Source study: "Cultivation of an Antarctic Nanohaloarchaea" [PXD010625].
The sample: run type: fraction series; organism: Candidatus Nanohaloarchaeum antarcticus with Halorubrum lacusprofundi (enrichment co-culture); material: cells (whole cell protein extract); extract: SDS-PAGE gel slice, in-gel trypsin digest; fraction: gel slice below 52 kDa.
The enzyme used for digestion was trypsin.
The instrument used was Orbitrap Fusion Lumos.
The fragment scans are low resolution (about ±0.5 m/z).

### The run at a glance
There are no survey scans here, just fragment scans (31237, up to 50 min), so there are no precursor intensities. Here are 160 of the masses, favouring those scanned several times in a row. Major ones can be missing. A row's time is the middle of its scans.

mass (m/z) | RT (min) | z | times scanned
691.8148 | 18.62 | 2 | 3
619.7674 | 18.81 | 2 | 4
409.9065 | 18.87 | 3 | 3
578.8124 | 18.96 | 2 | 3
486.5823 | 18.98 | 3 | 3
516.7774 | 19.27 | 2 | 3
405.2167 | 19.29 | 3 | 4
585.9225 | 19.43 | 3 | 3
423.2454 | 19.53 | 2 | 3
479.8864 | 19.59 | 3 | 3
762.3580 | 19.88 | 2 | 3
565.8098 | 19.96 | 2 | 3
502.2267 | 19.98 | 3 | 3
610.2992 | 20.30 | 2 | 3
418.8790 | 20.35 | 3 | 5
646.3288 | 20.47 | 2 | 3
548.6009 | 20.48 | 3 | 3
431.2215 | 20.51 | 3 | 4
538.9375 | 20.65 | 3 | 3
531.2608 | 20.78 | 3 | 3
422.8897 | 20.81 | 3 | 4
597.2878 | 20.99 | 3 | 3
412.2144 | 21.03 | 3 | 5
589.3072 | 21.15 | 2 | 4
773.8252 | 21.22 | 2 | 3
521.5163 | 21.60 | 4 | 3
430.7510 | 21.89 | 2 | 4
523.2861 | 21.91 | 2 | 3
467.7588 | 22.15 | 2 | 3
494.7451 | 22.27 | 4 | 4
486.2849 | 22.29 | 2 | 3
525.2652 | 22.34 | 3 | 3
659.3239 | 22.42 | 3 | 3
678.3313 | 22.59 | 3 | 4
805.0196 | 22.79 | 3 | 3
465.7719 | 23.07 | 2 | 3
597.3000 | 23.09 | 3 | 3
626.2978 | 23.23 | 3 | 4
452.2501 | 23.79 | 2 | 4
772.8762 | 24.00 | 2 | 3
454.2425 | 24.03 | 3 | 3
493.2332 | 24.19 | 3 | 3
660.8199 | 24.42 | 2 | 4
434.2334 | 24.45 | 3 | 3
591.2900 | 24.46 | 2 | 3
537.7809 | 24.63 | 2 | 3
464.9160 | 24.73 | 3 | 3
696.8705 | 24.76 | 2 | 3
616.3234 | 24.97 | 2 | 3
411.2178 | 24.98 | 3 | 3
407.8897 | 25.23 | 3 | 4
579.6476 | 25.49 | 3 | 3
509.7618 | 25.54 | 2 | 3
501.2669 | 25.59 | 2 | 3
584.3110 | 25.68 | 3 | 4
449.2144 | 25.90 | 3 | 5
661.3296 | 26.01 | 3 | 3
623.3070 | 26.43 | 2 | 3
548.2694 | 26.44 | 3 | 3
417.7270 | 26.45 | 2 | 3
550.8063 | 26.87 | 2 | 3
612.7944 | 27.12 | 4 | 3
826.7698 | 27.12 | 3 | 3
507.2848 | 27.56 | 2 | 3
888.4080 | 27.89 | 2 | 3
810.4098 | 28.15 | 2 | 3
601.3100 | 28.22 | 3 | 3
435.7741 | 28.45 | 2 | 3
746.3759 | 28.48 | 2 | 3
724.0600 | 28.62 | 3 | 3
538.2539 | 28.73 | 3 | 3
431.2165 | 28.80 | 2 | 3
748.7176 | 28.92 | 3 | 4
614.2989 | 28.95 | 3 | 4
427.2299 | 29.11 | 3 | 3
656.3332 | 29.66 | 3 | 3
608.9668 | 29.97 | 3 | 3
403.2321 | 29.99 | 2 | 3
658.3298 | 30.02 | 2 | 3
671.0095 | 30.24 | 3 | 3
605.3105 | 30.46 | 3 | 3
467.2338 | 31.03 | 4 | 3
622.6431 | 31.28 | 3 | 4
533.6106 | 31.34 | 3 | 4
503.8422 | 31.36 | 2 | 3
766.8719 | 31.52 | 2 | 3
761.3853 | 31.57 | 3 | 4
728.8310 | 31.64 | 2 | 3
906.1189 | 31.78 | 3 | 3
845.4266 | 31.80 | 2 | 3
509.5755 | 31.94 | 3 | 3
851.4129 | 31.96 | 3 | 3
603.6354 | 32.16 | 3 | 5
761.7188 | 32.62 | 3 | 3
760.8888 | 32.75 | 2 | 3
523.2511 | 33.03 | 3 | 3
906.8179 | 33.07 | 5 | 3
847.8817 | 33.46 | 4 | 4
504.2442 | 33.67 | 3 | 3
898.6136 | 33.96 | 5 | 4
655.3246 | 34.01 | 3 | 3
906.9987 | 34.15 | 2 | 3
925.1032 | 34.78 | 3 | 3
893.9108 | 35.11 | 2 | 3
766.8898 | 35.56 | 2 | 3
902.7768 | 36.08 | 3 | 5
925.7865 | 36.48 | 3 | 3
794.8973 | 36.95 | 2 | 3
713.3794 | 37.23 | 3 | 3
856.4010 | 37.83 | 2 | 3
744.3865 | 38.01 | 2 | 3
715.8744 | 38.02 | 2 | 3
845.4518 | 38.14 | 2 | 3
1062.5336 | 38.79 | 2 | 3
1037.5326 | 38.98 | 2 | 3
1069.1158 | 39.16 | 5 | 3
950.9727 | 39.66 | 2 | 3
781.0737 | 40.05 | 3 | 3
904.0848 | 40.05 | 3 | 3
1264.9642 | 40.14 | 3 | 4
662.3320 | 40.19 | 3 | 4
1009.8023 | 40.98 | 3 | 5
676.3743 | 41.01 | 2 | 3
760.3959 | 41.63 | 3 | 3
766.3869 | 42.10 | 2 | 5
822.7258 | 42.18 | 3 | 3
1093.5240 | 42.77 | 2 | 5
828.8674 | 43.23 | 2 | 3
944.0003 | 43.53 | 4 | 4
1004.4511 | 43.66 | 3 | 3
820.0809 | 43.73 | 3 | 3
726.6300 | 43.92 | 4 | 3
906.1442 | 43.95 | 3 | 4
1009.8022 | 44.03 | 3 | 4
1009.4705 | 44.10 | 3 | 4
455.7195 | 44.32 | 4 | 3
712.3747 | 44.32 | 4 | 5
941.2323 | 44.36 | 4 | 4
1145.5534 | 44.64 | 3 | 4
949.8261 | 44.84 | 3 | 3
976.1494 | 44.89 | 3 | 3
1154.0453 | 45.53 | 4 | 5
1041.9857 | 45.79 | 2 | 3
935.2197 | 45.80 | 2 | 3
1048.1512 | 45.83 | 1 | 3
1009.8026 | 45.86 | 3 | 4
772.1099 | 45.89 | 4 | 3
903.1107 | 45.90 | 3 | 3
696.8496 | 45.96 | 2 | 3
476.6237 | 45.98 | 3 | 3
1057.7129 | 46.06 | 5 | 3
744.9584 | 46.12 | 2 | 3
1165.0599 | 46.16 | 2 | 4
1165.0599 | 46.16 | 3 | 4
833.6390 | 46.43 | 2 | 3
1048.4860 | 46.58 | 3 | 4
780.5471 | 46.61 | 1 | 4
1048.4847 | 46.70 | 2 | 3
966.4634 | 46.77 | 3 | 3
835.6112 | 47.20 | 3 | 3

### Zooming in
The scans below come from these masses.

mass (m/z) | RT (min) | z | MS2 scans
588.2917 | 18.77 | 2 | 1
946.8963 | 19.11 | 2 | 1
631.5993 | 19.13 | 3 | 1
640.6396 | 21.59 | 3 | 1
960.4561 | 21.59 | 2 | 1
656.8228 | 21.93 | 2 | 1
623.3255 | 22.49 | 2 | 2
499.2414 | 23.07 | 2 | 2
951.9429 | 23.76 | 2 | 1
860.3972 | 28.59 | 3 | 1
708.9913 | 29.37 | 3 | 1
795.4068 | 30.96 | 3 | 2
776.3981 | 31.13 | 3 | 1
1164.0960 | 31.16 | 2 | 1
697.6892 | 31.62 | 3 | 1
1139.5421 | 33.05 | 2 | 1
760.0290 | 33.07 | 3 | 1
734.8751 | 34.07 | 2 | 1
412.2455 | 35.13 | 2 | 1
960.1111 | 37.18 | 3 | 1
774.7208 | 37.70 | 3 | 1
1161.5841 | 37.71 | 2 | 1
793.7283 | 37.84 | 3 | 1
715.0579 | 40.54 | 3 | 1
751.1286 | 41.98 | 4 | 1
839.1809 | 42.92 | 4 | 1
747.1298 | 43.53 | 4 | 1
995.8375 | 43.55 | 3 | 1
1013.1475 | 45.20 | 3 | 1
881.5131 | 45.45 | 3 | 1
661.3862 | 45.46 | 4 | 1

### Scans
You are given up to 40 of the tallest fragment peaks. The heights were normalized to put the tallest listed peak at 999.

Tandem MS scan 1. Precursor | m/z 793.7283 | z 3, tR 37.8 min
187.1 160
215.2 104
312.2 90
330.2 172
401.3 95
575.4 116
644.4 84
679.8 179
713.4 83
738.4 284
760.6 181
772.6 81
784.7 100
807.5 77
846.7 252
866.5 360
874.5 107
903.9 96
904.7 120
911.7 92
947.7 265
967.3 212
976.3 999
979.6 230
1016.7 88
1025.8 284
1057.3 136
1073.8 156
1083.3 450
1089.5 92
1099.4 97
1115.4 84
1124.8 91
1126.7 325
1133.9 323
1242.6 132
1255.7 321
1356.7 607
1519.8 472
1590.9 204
Best match: ITDVGSDTAYTEFIKYE[Carbamidomethyl]LTR (70%)
Interpreted peaks: y4 = 575.4, y5 = 738.4, y6 = 866.5, y7 = 979.6, y8 = 1126.7, y9 = 1255.7, y10 = 1356.7, y11 = 1519.8, y11 2+ = 760.6, y12 = 1590.9, y13 2+ = 846.7, y14 2+ = 903.9, y15 2+ = 947.7, y16 2+ = 976.3, y17 2+ = 1025.8, y18 2+ = 1083.3, y19 2+ = 1133.9, b2 = 215.2, b3 = 330.2, y17-H2O 2+ = 1016.7, y19-H2O 2+ = 1124.8, b3-H2O = 312.2, a2 = 187.1, a4 = 401.3

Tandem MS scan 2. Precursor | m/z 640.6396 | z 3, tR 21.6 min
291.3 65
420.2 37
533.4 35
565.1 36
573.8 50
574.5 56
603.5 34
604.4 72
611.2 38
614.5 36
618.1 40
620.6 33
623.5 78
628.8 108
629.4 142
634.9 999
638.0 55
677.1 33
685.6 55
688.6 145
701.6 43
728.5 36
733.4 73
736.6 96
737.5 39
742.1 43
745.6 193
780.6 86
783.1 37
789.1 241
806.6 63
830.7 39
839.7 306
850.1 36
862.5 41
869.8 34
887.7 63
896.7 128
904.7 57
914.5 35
Best match: QNTSNTQRQEEAIESGK (99%)
Interpreted peaks: y3 = 291.3, y4 = 420.2, y5 = 533.4, y6 = 604.4, y7 = 733.4, y8 = 862.5, y10 2+ = 573.8, y11 2+ = 638.0, y12 2+ = 688.6, y13 2+ = 745.6, y14 2+ = 789.1, y15 2+ = 839.7, y16 2+ = 896.7, y11-H2O 2+ = 628.8, y13-H2O 2+ = 736.6, precursor-H2O 3+ = 634.9

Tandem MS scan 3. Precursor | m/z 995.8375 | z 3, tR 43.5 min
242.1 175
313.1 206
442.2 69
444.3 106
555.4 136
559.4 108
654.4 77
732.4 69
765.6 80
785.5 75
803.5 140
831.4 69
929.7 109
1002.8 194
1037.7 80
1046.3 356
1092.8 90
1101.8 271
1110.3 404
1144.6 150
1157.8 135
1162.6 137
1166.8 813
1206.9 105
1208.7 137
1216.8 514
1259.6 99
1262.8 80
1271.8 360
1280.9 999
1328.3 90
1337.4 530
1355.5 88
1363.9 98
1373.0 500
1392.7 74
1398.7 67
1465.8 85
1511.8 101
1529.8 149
Best match: AAVAIEVIQSFTLIHDDIMDEDDLRR (99%)
Interpreted peaks: y3 = 444.3, y4 = 559.4, y6 = 803.5, y9 = 1162.6, y11 = 1392.7, y12 = 1529.8, y12 2+ = 765.6, y16 2+ = 1002.8, y17 2+ = 1046.3, y18 2+ = 1110.3, y19 2+ = 1166.8, y21 2+ = 1280.9, y22 2+ = 1337.4, y23 2+ = 1373.0, b3 = 242.1, b4 = 313.1, b6 = 555.4, b7 = 654.4, b23 2+ = 1271.8, y6-H2O = 785.5, y9-H2O = 1144.6, y10-H2O = 1259.6, y12-H2O = 1511.8, y23-H2O 2+ = 1363.9, b23-H2O 2+ = 1262.8, b24 2+ or y22-H2O 2+ = 1328.3

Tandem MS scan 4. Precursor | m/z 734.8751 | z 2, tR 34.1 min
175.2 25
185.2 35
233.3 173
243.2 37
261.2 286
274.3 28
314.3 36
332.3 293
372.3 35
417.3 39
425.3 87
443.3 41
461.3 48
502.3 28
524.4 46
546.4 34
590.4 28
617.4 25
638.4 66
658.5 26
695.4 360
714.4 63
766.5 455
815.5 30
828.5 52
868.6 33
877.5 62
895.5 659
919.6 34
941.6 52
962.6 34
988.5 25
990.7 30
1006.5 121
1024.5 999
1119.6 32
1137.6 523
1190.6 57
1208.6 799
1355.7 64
Best match: LFALEEAGNVYSR (99%)
Interpreted peaks: y1 = 175.2, y3 = 425.3, y4 = 524.4, y5 = 638.4, y6 = 695.4, y7 = 766.5, y8 = 895.5, y9 = 1024.5, y10 = 1137.6, y11 = 1208.6, y12 = 1355.7, b2 = 261.2, b3 = 332.3, y8-H2O = 877.5, y9-H2O = 1006.5, y10-H2O = 1119.6, b2-H2O = 243.2, b3-H2O = 314.3, a2 = 233.3, a4 = 417.3, a5 = 546.4

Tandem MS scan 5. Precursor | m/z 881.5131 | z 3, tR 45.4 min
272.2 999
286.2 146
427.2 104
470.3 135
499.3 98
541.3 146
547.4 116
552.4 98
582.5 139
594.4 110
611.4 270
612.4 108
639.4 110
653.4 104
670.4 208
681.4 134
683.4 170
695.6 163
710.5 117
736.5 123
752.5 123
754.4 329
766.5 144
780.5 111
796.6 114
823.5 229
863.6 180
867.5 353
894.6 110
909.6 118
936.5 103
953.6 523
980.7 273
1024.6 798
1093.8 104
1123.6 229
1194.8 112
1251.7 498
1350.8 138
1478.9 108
Best match: TALLAAAAALLLAGAVGAVAAPDAIVDPR (99%)
Interpreted peaks: y2 = 272.2, y6 = 670.4, y9 = 953.6, y10 = 1024.6, y11 = 1123.6, y12 = 1194.8, y13 = 1251.7, y14 = 1350.8, y16 = 1478.9, b3 = 286.2, b5 = 470.3, b6 = 541.3, b8 = 683.4, b9 = 754.4, b10 = 867.5, b12 = 1093.8, b12 2+ = 547.4, b14 2+ = 611.4, y6-NH3 = 653.4, y17-H2O 2+ = 766.5, b7-H2O = 594.4, b9-H2O = 736.5, y21 2+ or b11 = 980.7

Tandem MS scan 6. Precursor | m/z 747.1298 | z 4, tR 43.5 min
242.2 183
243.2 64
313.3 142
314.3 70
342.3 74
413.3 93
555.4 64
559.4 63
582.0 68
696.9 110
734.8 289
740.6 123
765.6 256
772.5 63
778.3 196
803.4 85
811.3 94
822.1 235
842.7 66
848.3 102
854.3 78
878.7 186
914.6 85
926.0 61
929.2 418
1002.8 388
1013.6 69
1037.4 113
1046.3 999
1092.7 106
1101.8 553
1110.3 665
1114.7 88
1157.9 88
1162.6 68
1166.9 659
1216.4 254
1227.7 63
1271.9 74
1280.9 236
The same neutral mass as scan 3, at another charge and at about the same time. The peaks in common include that scan's y6, y9, y12 2+, y16 2+, y17 2+, y18 2+, y19 2+ and y21 2+.
Best match: AAVAIEVIQSFTLIHDDIMDEDDLRR (99%)
Interpreted peaks: y4 = 559.4, y6 = 803.4, y9 = 1162.6, y9 2+ = 582.0, y11 2+ = 696.9, y12 2+ = 765.6, y13 2+ = 822.1, y14 2+ = 878.7, y15 2+ = 929.2, y16 2+ = 1002.8, y17 2+ = 1046.3, y18 2+ = 1110.3, y18 3+ = 740.6, y19 2+ = 1166.9, y19 3+ = 778.3, y20 2+ = 1216.4, y20 3+ = 811.3, y21 2+ = 1280.9, y21 3+ = 854.3, b3 = 242.2, b4 = 313.3, b6 = 555.4, y19-H2O 2+ or y19-NH3 2+ = 1157.9

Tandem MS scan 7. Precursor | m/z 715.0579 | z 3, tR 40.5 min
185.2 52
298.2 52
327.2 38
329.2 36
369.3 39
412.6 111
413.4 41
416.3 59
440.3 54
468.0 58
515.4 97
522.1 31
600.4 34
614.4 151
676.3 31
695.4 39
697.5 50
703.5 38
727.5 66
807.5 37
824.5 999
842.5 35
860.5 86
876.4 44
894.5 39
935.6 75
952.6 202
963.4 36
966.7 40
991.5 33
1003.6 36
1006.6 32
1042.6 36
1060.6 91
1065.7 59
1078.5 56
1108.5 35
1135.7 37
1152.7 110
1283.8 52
Best match: ALLAAGSEFMSLQPIVVSGPR (99%)
Interpreted peaks: y3 = 329.2, y4 = 416.3, y5 = 515.4, y6 = 614.4, y7 = 727.5, y8 = 824.5, y8 2+ = 412.6, y9 = 952.6, y10 = 1065.7, y11 = 1152.7, y12 = 1283.8, b2 = 185.2, b3 = 298.2, b4 = 369.3, b5 = 440.3, b9 = 860.5, b10 = 991.5, b11 = 1078.5, y8-NH3 = 807.5, y9-NH3 = 935.6, y11-NH3 = 1135.7, b8-H2O = 695.4, b9-H2O = 842.5, b11-H2O = 1060.6

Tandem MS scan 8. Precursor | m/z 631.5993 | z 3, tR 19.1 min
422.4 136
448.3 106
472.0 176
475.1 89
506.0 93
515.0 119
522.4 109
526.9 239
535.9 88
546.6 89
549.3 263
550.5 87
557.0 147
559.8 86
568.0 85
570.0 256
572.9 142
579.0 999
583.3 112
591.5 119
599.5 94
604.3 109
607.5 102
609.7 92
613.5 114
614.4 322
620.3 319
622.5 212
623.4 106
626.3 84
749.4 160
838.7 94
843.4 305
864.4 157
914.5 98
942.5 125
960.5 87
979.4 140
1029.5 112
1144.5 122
Best match: AEREAGGGDADDEATEGSR (99%)
Interpreted peaks: y4 = 448.3, y5 = 549.3, y6 = 620.3, y7 = 749.4, y8 = 864.4, y9 = 979.4, y11 2+ = 583.3, b6 = 614.4, b9 = 843.4, b9 2+ = 422.4, b10 = 914.5, b11 = 1029.5, b12 = 1144.5, b12 2+ = 572.9

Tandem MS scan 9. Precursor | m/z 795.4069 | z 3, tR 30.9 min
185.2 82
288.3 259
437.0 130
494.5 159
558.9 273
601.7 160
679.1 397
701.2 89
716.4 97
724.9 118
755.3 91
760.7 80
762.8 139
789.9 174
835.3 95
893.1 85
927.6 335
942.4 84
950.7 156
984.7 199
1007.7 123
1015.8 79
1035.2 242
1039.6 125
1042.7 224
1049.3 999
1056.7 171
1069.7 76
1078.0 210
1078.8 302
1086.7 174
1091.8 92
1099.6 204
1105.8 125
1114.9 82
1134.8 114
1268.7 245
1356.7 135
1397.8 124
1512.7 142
Best match: VLAALDD[Carbamidomethyl]ERIDEDRAVEEIR (25%) / VLAALD[Carbamidomethyl]DERIDEDRAVEEIR (25%) / VLAALDDERID[Carbamidomethyl]EDRAVEEIR (20%)
The fragments leave the site open.
Interpreted peaks under the best match: y2 = 288.3, y6 = 716.4, y7 2+ = 437.0, y8 2+ = 494.5, y9 2+ = 558.9, y14 3+ = 601.7, y16 2+ = 1015.8, y17 3+ = 701.2, y18 2+ = 1086.7, y18 3+ = 724.9, y19 3+ = 762.8, b7 = 755.3, b11 = 1268.7, b12 = 1397.8, b13 = 1512.7, b14 2+ = 835.3, b17 2+ = 984.7, b18 2+ = 1049.3, b19 2+ = 1105.8, y9-NH3 = 1099.6, a2 = 185.2, precursor-H2O 3+ = 789.9

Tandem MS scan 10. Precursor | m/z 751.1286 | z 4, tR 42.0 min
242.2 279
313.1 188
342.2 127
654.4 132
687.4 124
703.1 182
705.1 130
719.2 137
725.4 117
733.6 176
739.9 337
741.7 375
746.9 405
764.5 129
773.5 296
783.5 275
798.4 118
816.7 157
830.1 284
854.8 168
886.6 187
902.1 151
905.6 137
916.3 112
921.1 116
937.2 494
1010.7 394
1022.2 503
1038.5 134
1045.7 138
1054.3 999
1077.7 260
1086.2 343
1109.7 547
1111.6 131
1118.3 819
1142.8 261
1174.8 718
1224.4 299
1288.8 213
Relative to scan 3, this peptide measures about 15.99 Da heavier. The peaks in common include scan 3's b3, b4 and b7. Shifted by that mass, divided by the ion's charge: that scan's y12 2+ to 773.5, y16 2+ to 1010.7, y17 2+ to 1054.3, y18 2+ to 1118.3, y19 2+ to 1174.8.
Best match: AAVAIEVIQSFTLIHDDIM[Oxidation]DEDDLRR (99%)
Interpreted peaks: y11 2+ = 705.1, y12 2+ = 773.5, y13 2+ = 830.1, y14 2+ = 886.6, y15 2+ = 937.2, y16 2+ = 1010.7, y17 2+ = 1054.3, y17 3+ = 703.1, y18 2+ = 1118.3, y19 2+ = 1174.8, y19 3+ = 783.5, y20 2+ = 1224.4, y20 3+ = 816.7, y21 2+ = 1288.8, y23 3+ = 921.1, b3 = 242.2, b4 = 313.1, b7 = 654.4, b11-H2O = 1111.6, precursor-H2O 4+ = 746.9

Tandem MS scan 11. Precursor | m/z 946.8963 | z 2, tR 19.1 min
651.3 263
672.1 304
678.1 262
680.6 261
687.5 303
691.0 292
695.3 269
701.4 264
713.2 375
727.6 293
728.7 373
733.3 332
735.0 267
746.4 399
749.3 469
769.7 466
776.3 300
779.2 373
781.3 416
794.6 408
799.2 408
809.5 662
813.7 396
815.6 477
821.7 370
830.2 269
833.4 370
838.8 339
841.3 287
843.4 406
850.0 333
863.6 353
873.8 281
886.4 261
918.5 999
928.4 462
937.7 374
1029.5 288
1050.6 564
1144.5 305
Same neutral mass as scan 8, in a different charge state and at about the same time. The peaks in common include scan 8's b9, b11, b12 and y7.
Best match: AEREAGGGDADDEATEGSR (60%)
Interpreted peaks: y7 = 749.3, y10 = 1050.6, b9 = 843.4, b11 = 1029.5, b12 = 1144.5, precursor-H2O 2+ = 937.7

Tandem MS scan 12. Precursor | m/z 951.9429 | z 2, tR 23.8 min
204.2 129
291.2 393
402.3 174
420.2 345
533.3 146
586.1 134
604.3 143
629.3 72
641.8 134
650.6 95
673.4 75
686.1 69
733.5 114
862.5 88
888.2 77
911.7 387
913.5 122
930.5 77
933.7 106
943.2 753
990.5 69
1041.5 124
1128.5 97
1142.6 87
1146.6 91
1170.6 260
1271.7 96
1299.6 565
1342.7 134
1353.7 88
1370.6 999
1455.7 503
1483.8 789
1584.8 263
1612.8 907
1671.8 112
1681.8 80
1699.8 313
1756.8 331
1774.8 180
Against scan 2, this peptide measures about 17.03 Da lighter. The peaks in common include scan 2's y3, y4, y5, y6, y7 and y8.
Best match: [Gln->pyro-Glu]-QNTSNTQRQEEAIESGK (99%)
Interpreted peaks: y2 = 204.2, y3 = 291.2, y4 = 420.2, y5 = 533.3, y6 = 604.3, y7 = 733.5, y8 = 862.5, y9 = 990.5, y10 = 1146.6, b6 = 629.3, b8 = 913.5, b9 = 1041.5, b10 = 1170.6, b10 2+ = 586.1, b11 = 1299.6, b11 2+ = 650.6, b12 = 1370.6, b12 2+ = 686.1, b13 = 1483.8, b14 = 1612.8, b15 = 1699.8, b16 = 1756.8, y4-H2O = 402.3, y10-H2O = 1128.5, y16-NH3 = 1774.8, b12-NH3 = 1353.7, b15-H2O = 1681.8, a10 = 1142.6, a11 = 1271.7, a13 = 1455.7, a14 = 1584.8, a15 = 1671.8, precursor-H2O 2+ = 943.2

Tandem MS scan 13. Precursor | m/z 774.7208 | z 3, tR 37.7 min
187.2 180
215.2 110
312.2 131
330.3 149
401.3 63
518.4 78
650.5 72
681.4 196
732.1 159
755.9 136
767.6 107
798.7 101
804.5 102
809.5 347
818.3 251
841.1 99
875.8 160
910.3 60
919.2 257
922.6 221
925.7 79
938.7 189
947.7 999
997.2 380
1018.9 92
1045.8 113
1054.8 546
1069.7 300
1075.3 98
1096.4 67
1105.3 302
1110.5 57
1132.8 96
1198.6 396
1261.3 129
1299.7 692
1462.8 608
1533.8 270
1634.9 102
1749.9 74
Best match: ITDVGSDTAYTEFIKYELTR (99%)
Interpreted peaks: y4 = 518.4, y5 = 681.4, y6 = 809.5, y7 = 922.6, y8 = 1069.7, y9 = 1198.6, y10 = 1299.7, y10 2+ = 650.5, y11 = 1462.8, y11 2+ = 732.1, y12 = 1533.8, y12 2+ = 767.6, y13 = 1634.9, y13 2+ = 818.3, y14 = 1749.9, y14 2+ = 875.8, y15 2+ = 919.2, y16 2+ = 947.7, y17 2+ = 997.2, y18 2+ = 1054.8, y19 2+ = 1105.3, b2 = 215.2, b3 = 330.3, y16-H2O 2+ = 938.7, y18-H2O 2+ = 1045.8, b3-H2O = 312.2, a2 = 187.2, a4 = 401.3

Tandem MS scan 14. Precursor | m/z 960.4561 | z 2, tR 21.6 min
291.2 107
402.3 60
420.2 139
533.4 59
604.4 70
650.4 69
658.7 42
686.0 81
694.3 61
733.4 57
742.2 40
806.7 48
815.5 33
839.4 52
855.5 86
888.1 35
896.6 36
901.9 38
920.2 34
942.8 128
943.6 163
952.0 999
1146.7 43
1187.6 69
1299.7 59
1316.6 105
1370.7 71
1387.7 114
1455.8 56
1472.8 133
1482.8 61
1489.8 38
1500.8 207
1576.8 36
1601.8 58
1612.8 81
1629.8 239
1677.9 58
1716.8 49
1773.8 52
The same neutral mass as scan 2, in a different charge state and at about the same time. Shared peaks include scan 2's y3, y4, y5, y6, y7, y15 2+ and y16 2+.
Best match: QNTSNTQRQEEAIESGK (99%)
Interpreted peaks: y3 = 291.2, y4 = 420.2, y5 = 533.4, y6 = 604.4, y7 = 733.4, y10 = 1146.7, y13 = 1489.8, y14 = 1576.8, y15 = 1677.9, y15 2+ = 839.4, y16 2+ = 896.6, b10 = 1187.6, b11 = 1316.6, b12 = 1387.7, b13 = 1500.8, b14 = 1629.8, b14 2+ = 815.5, b15 = 1716.8, b16 = 1773.8, y4-H2O = 402.3, b11-NH3 = 1299.7, b12-NH3 = 1370.7, b13-H2O = 1482.8, b14-NH3 = 1612.8, a14 = 1601.8, y13-NH3 or a13 = 1472.8

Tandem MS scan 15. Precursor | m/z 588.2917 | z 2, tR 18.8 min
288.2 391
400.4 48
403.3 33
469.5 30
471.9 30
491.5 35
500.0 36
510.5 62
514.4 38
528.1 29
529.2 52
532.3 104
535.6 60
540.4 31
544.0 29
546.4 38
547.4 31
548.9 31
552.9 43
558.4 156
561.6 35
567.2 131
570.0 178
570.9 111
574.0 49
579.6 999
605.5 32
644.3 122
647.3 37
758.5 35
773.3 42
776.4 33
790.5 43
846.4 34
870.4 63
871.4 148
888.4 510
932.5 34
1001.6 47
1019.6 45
Best match: SRREDEDLR (99%)
Interpreted peaks: y2 = 288.2, y3 = 403.3, y4 = 532.3, y5 = 647.3, y6 = 776.4, y7 = 932.5, b3 = 400.4, b4 = 529.2, b5 = 644.3, b6 = 773.3, b7 = 888.4, b8 = 1001.6, b7-H2O = 870.4, b7-NH3 = 871.4, precursor-H2O 2+ = 579.6

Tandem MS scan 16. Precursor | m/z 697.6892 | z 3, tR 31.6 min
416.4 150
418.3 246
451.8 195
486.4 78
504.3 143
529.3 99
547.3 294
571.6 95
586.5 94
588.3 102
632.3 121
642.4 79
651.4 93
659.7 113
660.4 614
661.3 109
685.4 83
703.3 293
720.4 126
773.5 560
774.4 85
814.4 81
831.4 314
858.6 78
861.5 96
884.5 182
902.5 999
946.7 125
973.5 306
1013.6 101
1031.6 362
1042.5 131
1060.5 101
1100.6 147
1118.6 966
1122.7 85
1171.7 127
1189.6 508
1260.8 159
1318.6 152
Best match: KAPGYADQAASEELLETGIK (99%)
Interpreted peaks: y4 = 418.3, y5 = 547.3, y6 = 660.4, y7 = 773.5, y8 = 902.5, y9 = 1031.6, y10 = 1118.6, y12 = 1260.8, y18 2+ = 946.7, b6 = 588.3, b7 = 703.3, b8 = 831.4, b8 2+ = 416.4, b10 = 973.5, b11 = 1060.5, b13 = 1318.6, b13 2+ = 659.7, y5-H2O = 529.3, y6-H2O = 642.4, y9-H2O = 1013.6, y10-H2O = 1100.6, b7-H2O = 685.4, b8-NH3 = 814.4, b11-H2O = 1042.5, b9 2+ or y8 2+ = 451.8, b12-H2O 2+ or y11-H2O 2+ = 586.5, b9-H2O or y8-H2O = 884.5, y11-H2O or b12-H2O = 1171.7, y11 or b12 = 1189.6, y6 isotope = 661.3, y7 isotope = 774.4

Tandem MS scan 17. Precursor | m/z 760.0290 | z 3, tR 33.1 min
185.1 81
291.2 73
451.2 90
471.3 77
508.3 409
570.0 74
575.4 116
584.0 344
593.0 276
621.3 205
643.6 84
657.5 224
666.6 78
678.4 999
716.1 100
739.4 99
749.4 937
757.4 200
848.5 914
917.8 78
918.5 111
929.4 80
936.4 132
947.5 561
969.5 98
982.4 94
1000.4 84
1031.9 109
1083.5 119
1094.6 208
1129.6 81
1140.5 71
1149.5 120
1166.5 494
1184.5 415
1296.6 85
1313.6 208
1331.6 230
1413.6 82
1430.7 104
Best match: ALANTGNDPDNTFVVAGIGC[Carbamidomethyl]SGK (99%)
Interpreted peaks: y3 = 291.2, y4 = 451.2, y5 = 508.3, y6 = 621.3, y7 = 678.4, y8 = 749.4, y9 = 848.5, y10 = 947.5, y11 = 1094.6, b2 = 185.1, b5 = 471.3, b8 = 757.4, b10 = 969.5, b11 = 1083.5, b12 = 1184.5, b12 2+ = 593.0, b13 = 1331.6, b13 2+ = 666.6, b14 = 1430.7, b14 2+ = 716.1, b8-H2O = 739.4, b12-H2O = 1166.5, b12-H2O 2+ = 584.0, b13-H2O = 1313.6, b13-H2O 2+ = 657.5, b14-NH3 = 1413.6

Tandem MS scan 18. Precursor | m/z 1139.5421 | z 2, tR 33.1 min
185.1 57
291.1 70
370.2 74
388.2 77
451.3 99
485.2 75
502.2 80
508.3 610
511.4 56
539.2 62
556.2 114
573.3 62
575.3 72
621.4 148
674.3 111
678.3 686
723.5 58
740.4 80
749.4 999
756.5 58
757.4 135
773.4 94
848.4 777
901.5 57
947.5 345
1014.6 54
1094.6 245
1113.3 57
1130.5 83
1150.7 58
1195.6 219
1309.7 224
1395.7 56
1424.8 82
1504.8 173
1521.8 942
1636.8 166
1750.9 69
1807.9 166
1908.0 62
The same neutral mass as scan 17, in a different charge state and at about the same time. Recurring here: that scan's y4, y5, y6, y7, y8, y9, y10 and y11.
Best match: ALANTGNDPDNTFVVAGIGC[Carbamidomethyl]SGK (99%)
Interpreted peaks: y3 = 291.1, y4 = 451.3, y5 = 508.3, y6 = 621.4, y7 = 678.3, y8 = 749.4, y9 = 848.4, y10 = 947.5, y11 = 1094.6, y12 = 1195.6, y13 = 1309.7, y14 = 1424.8, y15 = 1521.8, y16 = 1636.8, y17 = 1750.9, y18 = 1807.9, b2 = 185.1, b4 = 370.2, b8 = 757.4, y15-NH3 = 1504.8, b6-NH3 = 511.4, b8-NH3 = 740.4, precursor-H2O 2+ = 1130.5

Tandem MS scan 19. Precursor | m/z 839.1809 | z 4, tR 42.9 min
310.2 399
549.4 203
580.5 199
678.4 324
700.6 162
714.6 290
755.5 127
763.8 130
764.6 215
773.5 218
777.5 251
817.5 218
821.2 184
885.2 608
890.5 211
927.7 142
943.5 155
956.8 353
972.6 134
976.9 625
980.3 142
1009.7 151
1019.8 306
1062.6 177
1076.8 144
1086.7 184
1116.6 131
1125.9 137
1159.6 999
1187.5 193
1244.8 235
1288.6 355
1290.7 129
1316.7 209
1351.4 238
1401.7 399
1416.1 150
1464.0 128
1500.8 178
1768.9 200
Best match: LTLVPENVDDLWHLAHVLEPGDLVEGDTTR (99%)
Interpreted peaks: y5 = 549.4, y6 = 678.4, y7 = 777.5, y8 = 890.5, y10 = 1062.6, y11 = 1159.6, y11 2+ = 580.5, y12 = 1288.6, y13 = 1401.7, y14 = 1500.8, y18 2+ = 980.3, y21 2+ = 1187.5, y22 2+ = 1244.8, y24 2+ = 1351.4, y25 2+ = 1416.1, y27 3+ = 1009.7, b16 2+ = 927.7, b3-H2O = 310.2, b17 2+ or y26 3+ = 976.9

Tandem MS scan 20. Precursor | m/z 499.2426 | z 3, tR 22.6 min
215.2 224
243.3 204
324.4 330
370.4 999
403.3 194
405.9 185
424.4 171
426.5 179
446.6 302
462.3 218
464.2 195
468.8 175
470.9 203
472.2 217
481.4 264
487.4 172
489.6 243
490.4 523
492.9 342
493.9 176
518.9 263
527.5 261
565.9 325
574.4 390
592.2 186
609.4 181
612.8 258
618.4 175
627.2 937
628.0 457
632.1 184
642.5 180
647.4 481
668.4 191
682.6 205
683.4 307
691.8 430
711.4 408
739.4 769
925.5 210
Best match: LEAEQDVHAEAGAR (99%)
Interpreted peaks: y6 = 574.4, y7 = 711.4, y8 2+ = 405.9, y9 = 925.5, y10 2+ = 527.5, y11 2+ = 592.2, y12 2+ = 627.2, y13 2+ = 691.8, b2 = 243.3, y12-H2O 2+ = 618.4, b6-H2O = 668.4, a2 = 215.2

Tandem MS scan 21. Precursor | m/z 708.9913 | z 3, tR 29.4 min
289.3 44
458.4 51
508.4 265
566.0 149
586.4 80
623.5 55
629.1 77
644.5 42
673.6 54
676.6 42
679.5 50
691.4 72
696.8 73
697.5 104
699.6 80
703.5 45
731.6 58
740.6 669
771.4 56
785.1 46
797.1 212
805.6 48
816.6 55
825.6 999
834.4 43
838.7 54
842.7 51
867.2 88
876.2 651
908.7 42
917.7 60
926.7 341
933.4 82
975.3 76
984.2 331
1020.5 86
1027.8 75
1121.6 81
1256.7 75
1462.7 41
Best match: ASDTTGISFDDC[Carbamidomethyl]RIPAENR (99%)
Interpreted peaks: y2 = 289.3, y5 = 586.4, y6 = 699.6, y8 2+ = 508.4, y9 2+ = 566.0, y10 2+ = 623.5, y11 2+ = 696.8, y12 2+ = 740.6, y13 2+ = 797.1, y14 2+ = 825.6, y15 2+ = 876.2, y16 2+ = 926.7, y17 2+ = 984.2, y18 2+ = 1027.8, y12-NH3 = 1462.7, y12-H2O 2+ = 731.6, y14-H2O 2+ = 816.6, y16-H2O 2+ = 917.7, y15-H2O 2+ or y15-NH3 2+ = 867.2

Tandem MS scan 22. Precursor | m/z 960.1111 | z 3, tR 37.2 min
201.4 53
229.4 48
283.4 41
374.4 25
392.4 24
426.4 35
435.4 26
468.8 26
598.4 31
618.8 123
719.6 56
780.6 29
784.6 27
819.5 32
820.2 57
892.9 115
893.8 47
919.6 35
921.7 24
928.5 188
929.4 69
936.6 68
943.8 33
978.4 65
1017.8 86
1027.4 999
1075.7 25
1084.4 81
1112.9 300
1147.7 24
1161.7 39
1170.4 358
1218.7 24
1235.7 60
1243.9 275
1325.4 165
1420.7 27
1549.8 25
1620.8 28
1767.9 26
Best match: unidentified

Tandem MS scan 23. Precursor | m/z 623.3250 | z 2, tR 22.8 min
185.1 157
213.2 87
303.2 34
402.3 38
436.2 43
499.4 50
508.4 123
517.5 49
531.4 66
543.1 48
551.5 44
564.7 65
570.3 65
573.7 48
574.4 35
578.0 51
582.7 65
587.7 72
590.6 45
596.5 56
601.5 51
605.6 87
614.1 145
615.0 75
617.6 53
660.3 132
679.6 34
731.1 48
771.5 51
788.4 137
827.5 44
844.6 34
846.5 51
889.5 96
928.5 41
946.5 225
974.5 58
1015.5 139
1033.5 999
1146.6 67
Best match: VLSGTQEEVQR (99%)
Interpreted peaks: y2 = 303.2, y3 = 402.3, y4 = 531.4, y5 = 660.3, y6 = 788.4, y7 = 889.5, y8 = 946.5, y9 = 1033.5, y9 2+ = 517.5, y10 = 1146.6, b2 = 213.2, y8-H2O = 928.5, y9-H2O = 1015.5, y9-H2O 2+ = 508.4, b8-NH3 = 827.5, a2 = 185.1, precursor-H2O 2+ = 614.1

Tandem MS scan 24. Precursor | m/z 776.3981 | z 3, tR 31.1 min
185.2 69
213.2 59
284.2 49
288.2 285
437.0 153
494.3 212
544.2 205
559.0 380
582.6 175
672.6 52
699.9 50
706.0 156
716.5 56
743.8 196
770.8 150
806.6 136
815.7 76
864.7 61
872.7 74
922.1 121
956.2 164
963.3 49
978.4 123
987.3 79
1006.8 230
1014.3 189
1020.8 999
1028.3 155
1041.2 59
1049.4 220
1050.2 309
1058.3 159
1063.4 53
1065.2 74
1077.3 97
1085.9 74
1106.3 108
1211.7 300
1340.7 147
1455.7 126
Best match: VLAALDDERIDEDRAVEEIR (99%)
Interpreted peaks: y2 = 288.2, y6 = 716.5, y7 2+ = 437.0, y8 2+ = 494.3, y9 2+ = 559.0, y13 2+ = 815.7, y13 3+ = 544.2, y14 3+ = 582.6, y18 2+ = 1058.3, y18 3+ = 706.0, y19 3+ = 743.8, b2 = 213.2, b3 = 284.2, b11 = 1211.7, b12 = 1340.7, b13 = 1455.7, b17 2+ = 956.2, b18 2+ = 1020.8, b19 2+ = 1077.3, a2 = 185.2, b14 2+ or y13-H2O 2+ = 806.6, y16-H2O 2+ or y16-NH3 2+ = 978.4, y18-H2O 2+ or y18-NH3 2+ = 1049.4, precursor-H2O 3+ = 770.8

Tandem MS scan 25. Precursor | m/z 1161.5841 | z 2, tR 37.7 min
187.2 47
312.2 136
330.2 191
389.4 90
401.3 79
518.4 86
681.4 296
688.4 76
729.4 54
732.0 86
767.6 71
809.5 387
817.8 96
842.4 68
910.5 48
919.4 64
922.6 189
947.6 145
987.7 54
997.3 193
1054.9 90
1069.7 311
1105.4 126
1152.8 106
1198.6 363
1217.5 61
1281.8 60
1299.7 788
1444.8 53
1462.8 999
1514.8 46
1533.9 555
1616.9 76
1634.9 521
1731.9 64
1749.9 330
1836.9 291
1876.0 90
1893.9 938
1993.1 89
Same neutral mass as scan 13, at another charge and at about the same time. Recurring here: scan 13's y13, y13 2+, y14, y15 2+, y16 2+, y17 2+, y18 2+ and y19 2+.
Best match: ITDVGSDTAYTEFIKYELTR (99%)
Interpreted peaks: y3 = 389.4, y4 = 518.4, y5 = 681.4, y6 = 809.5, y7 = 922.6, y8 = 1069.7, y9 = 1198.6, y10 = 1299.7, y11 = 1462.8, y11 2+ = 732.0, y12 = 1533.9, y12 2+ = 767.6, y13 = 1634.9, y13 2+ = 817.8, y14 = 1749.9, y15 = 1836.9, y15 2+ = 919.4, y16 = 1893.9, y16 2+ = 947.6, y17 = 1993.1, y17 2+ = 997.3, y18 2+ = 1054.9, y19 2+ = 1105.4, b3 = 330.2, b7 = 688.4, y10-H2O = 1281.8, y11-H2O = 1444.8, y13-H2O = 1616.9, y14-H2O = 1731.9, y16-H2O = 1876.0, b3-H2O = 312.2, b9-H2O = 842.4, a2 = 187.2, a4 = 401.3, precursor-H2O 2+ = 1152.8

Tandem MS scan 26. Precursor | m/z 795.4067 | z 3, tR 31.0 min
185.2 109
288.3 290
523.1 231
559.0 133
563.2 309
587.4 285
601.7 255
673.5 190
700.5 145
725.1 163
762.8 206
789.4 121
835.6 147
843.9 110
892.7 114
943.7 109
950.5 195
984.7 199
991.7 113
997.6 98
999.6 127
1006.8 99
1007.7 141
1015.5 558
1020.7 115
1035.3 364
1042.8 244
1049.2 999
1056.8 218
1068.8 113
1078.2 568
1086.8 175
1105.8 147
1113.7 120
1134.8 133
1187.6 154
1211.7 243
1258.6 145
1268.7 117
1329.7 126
Best match: VLAALDDERIDED[Carbamidomethyl]RAVEEIR (10%) / VLAALDDERIDEDRAVE[Carbamidomethyl]EIR (10%) / VLAALDDERIDE[Carbamidomethyl]DRAVEEIR (5%)
The fragments leave the site open.
Interpreted peaks under the best match: y2 = 288.3, y8 2+ = 523.1, y9 2+ = 587.4, y13 2+ = 843.9, y13 3+ = 563.2, y14 3+ = 601.7, y16 2+ = 1015.5, y18 2+ = 1086.8, y18 3+ = 725.1, y19 3+ = 762.8, b11 = 1211.7, b17 2+ = 984.7, b18 2+ = 1049.2, b19 2+ = 1105.8, y14-H2O 2+ = 892.7, a2 = 185.2, precursor-H2O 3+ = 789.4

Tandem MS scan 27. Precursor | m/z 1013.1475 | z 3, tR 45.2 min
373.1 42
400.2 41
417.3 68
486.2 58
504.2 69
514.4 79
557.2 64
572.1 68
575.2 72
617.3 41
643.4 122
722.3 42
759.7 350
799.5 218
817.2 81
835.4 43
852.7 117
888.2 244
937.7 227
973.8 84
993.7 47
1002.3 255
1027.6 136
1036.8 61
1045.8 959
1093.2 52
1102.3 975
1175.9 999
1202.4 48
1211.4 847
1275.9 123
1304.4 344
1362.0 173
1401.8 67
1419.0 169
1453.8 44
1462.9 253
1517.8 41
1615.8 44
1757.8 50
Best match: ISDDGEAFLSEVAADVFEDLDRPELER (99%)
Interpreted peaks: y3 = 417.3, y5 = 643.4, y6 = 799.5, y8 = 1027.6, y8 2+ = 514.4, y9 2+ = 572.1, y12 = 1517.8, y12 2+ = 759.7, y13 2+ = 817.2, y14 2+ = 852.7, y15 2+ = 888.2, y16 2+ = 937.7, y17 2+ = 1002.3, y18 2+ = 1045.8, y19 2+ = 1102.3, y20 2+ = 1175.9, y21 2+ = 1211.4, y22 2+ = 1275.9, y23 2+ = 1304.4, y24 2+ = 1362.0, y26 2+ = 1462.9, b6 = 617.3, b8 = 835.4, y11-NH3 = 1401.8, y13-NH3 = 1615.8, y15-NH3 = 1757.8, y18-H2O 2+ = 1036.8, y19-H2O 2+ = 1093.2, y26-H2O 2+ = 1453.8, y25 2+ or y11 = 1419.0

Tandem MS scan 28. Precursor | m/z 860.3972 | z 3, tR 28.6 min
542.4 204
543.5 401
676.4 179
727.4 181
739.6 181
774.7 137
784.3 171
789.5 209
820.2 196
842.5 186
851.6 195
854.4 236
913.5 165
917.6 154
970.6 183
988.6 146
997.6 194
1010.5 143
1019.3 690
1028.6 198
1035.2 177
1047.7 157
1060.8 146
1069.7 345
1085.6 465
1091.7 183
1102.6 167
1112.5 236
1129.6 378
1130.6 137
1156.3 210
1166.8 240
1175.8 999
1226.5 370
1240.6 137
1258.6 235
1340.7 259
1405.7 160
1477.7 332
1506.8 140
Best match: KTPDTPMMTVHLDDEYGTDREK (90%)
Interpreted peaks: y8 = 997.6, y9 = 1112.5, y11 = 1340.7, y12 = 1477.7, y12 2+ = 739.6, y16 2+ = 970.6, y17 2+ = 1019.3, y18 2+ = 1069.7, y20 2+ = 1175.8, y20 3+ = 784.3, b5 = 543.5, b10 = 1102.6, y18-H2O 2+ = 1060.8, b10-NH3 = 1085.6

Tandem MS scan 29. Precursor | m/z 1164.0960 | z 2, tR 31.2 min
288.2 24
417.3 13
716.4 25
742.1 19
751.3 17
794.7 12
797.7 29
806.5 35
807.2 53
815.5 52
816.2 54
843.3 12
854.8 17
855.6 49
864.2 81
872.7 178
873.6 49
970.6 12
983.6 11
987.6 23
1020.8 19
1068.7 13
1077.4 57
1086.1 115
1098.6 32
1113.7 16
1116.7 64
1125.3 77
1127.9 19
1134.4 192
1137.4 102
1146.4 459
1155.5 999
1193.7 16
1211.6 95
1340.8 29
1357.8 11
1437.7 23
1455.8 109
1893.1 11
Same neutral mass as scan 24, in a different charge state and at about the same time. The peaks in common include that scan's b11, b12, b13, y2, y6 and y13 2+.
Best match: VLAALDDERIDEDRAVEEIR (99%)
Interpreted peaks: y2 = 288.2, y3 = 417.3, y6 = 716.4, y8 = 987.6, y9 = 1116.7, y13 2+ = 815.5, b9 = 983.6, b11 = 1211.6, b12 = 1340.8, b13 = 1455.8, y7-NH3 = 855.6, y8-NH3 = 970.6, y9-H2O = 1098.6, y14-H2O 2+ = 864.2, b11-H2O = 1193.7, b13-H2O = 1437.7, b17-H2O = 1893.1, y7 or y14 2+ = 872.7, precursor-H2O 2+ = 1155.5

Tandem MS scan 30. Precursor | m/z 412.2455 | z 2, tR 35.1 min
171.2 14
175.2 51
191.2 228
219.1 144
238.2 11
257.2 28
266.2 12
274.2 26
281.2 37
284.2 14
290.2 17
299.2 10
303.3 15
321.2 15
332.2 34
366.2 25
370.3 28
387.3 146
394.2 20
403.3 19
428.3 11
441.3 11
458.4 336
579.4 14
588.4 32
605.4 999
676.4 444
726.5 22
Best match: FAFALVR (99%)
Interpreted peaks: y1 = 175.2, y2 = 274.2, y3 = 387.3, y4 = 458.4, y5 = 605.4, y6 = 676.4, b2 = 219.1, b3 = 366.2, y2-NH3 = 257.2, y3-NH3 = 370.3, y5-NH3 = 588.4, a2 = 191.2

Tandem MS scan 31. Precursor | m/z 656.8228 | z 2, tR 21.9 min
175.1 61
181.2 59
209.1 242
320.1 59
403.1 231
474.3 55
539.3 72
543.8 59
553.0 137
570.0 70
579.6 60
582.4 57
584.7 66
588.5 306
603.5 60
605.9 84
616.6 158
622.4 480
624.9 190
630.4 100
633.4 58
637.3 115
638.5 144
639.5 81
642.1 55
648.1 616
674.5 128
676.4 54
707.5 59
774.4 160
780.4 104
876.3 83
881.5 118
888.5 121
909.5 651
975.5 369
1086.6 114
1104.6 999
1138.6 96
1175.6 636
Best match: HAESNHYSIVR (99%)
Interpreted peaks: y1 = 175.1, y4 = 474.3, y5 = 637.3, y6 = 774.4, y7 = 888.5, y8 = 975.5, y9 = 1104.6, y9 2+ = 553.0, y10 = 1175.6, y10 2+ = 588.5, b2 = 209.1, b5 = 539.3, b6 = 676.4, b10 = 1138.6, b10 2+ = 570.0, y9-H2O = 1086.6, y9-H2O 2+ = 543.8, b3-H2O = 320.1, b8-NH3 = 909.5, a2 = 181.2, precursor-H2O 2+ = 648.1

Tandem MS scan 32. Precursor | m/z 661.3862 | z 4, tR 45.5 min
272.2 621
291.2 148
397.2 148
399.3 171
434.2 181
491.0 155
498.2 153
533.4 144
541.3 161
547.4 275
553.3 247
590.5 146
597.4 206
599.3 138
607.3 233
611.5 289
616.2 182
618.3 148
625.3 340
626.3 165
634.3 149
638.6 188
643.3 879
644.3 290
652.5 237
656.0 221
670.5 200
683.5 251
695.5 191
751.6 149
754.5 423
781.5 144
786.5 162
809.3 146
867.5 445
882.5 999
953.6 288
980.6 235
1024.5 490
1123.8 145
Same neutral mass as scan 5, at another charge and at about the same time. Recurring here: that scan's b10, b12 2+, b14 2+, y2, y6, y9, y10 and y11.
Best match: TALLAAAAALLLAGAVGAVAAPDAIVDPR (99%)
Interpreted peaks: y2 = 272.2, y5 = 599.3, y6 = 670.5, y8 = 882.5, y9 = 953.6, y10 = 1024.5, y11 = 1123.8, b4 = 399.3, b6 = 541.3, b8 = 683.5, b9 = 754.5, b10 = 867.5, b11 2+ = 491.0, b12 2+ = 547.4, b14 2+ = 611.5, y6-H2O = 652.5, b18-H2O 2+ = 751.6, b11 or y21 2+ = 980.6

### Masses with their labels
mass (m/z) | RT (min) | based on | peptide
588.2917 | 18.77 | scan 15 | SRREDEDLR
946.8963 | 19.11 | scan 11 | AEREAGGGDADDEATEGSR (uncertain)
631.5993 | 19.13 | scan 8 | AEREAGGGDADDEATEGSR
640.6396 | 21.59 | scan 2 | QNTSNTQRQEEAIESGK
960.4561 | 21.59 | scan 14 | QNTSNTQRQEEAIESGK
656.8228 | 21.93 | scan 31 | HAESNHYSIVR
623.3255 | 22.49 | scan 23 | VLSGTQEEVQR
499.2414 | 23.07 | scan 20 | LEAEQDVHAEAGAR
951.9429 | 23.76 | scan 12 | [Gln->pyro-Glu]-QNTSNTQRQEEAIESGK
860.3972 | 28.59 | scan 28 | KTPDTPMMTVHLDDEYGTDREK
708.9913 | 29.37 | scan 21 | ASDTTGISFDDC[Carbamidomethyl]RIPAENR
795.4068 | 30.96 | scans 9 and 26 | VLAALDD[Carbamidomethyl]ERIDEDRAVEEIR (only a guess)
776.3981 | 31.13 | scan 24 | VLAALDDERIDEDRAVEEIR
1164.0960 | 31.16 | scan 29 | VLAALDDERIDEDRAVEEIR
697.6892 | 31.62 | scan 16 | KAPGYADQAASEELLETGIK
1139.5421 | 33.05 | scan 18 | ALANTGNDPDNTFVVAGIGC[Carbamidomethyl]SGK
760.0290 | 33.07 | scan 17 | ALANTGNDPDNTFVVAGIGC[Carbamidomethyl]SGK
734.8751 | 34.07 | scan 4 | LFALEEAGNVYSR
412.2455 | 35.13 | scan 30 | FAFALVR
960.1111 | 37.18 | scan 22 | unknown
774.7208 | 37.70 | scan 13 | ITDVGSDTAYTEFIKYELTR
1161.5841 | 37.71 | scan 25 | ITDVGSDTAYTEFIKYELTR
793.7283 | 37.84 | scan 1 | ITDVGSDTAYTEFIKYE[Carbamidomethyl]LTR (uncertain)
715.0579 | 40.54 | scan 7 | ALLAAGSEFMSLQPIVVSGPR
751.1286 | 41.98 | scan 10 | AAVAIEVIQSFTLIHDDIM[Oxidation]DEDDLRR
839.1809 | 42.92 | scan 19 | LTLVPENVDDLWHLAHVLEPGDLVEGDTTR
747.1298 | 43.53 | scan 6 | AAVAIEVIQSFTLIHDDIMDEDDLRR
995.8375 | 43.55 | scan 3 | AAVAIEVIQSFTLIHDDIMDEDDLRR
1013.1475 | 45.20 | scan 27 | ISDDGEAFLSEVAADVFEDLDRPELER
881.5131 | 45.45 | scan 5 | TALLAAAAALLLAGAVGAVAAPDAIVDPR
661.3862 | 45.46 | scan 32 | TALLAAAAALLLAGAVGAVAAPDAIVDPR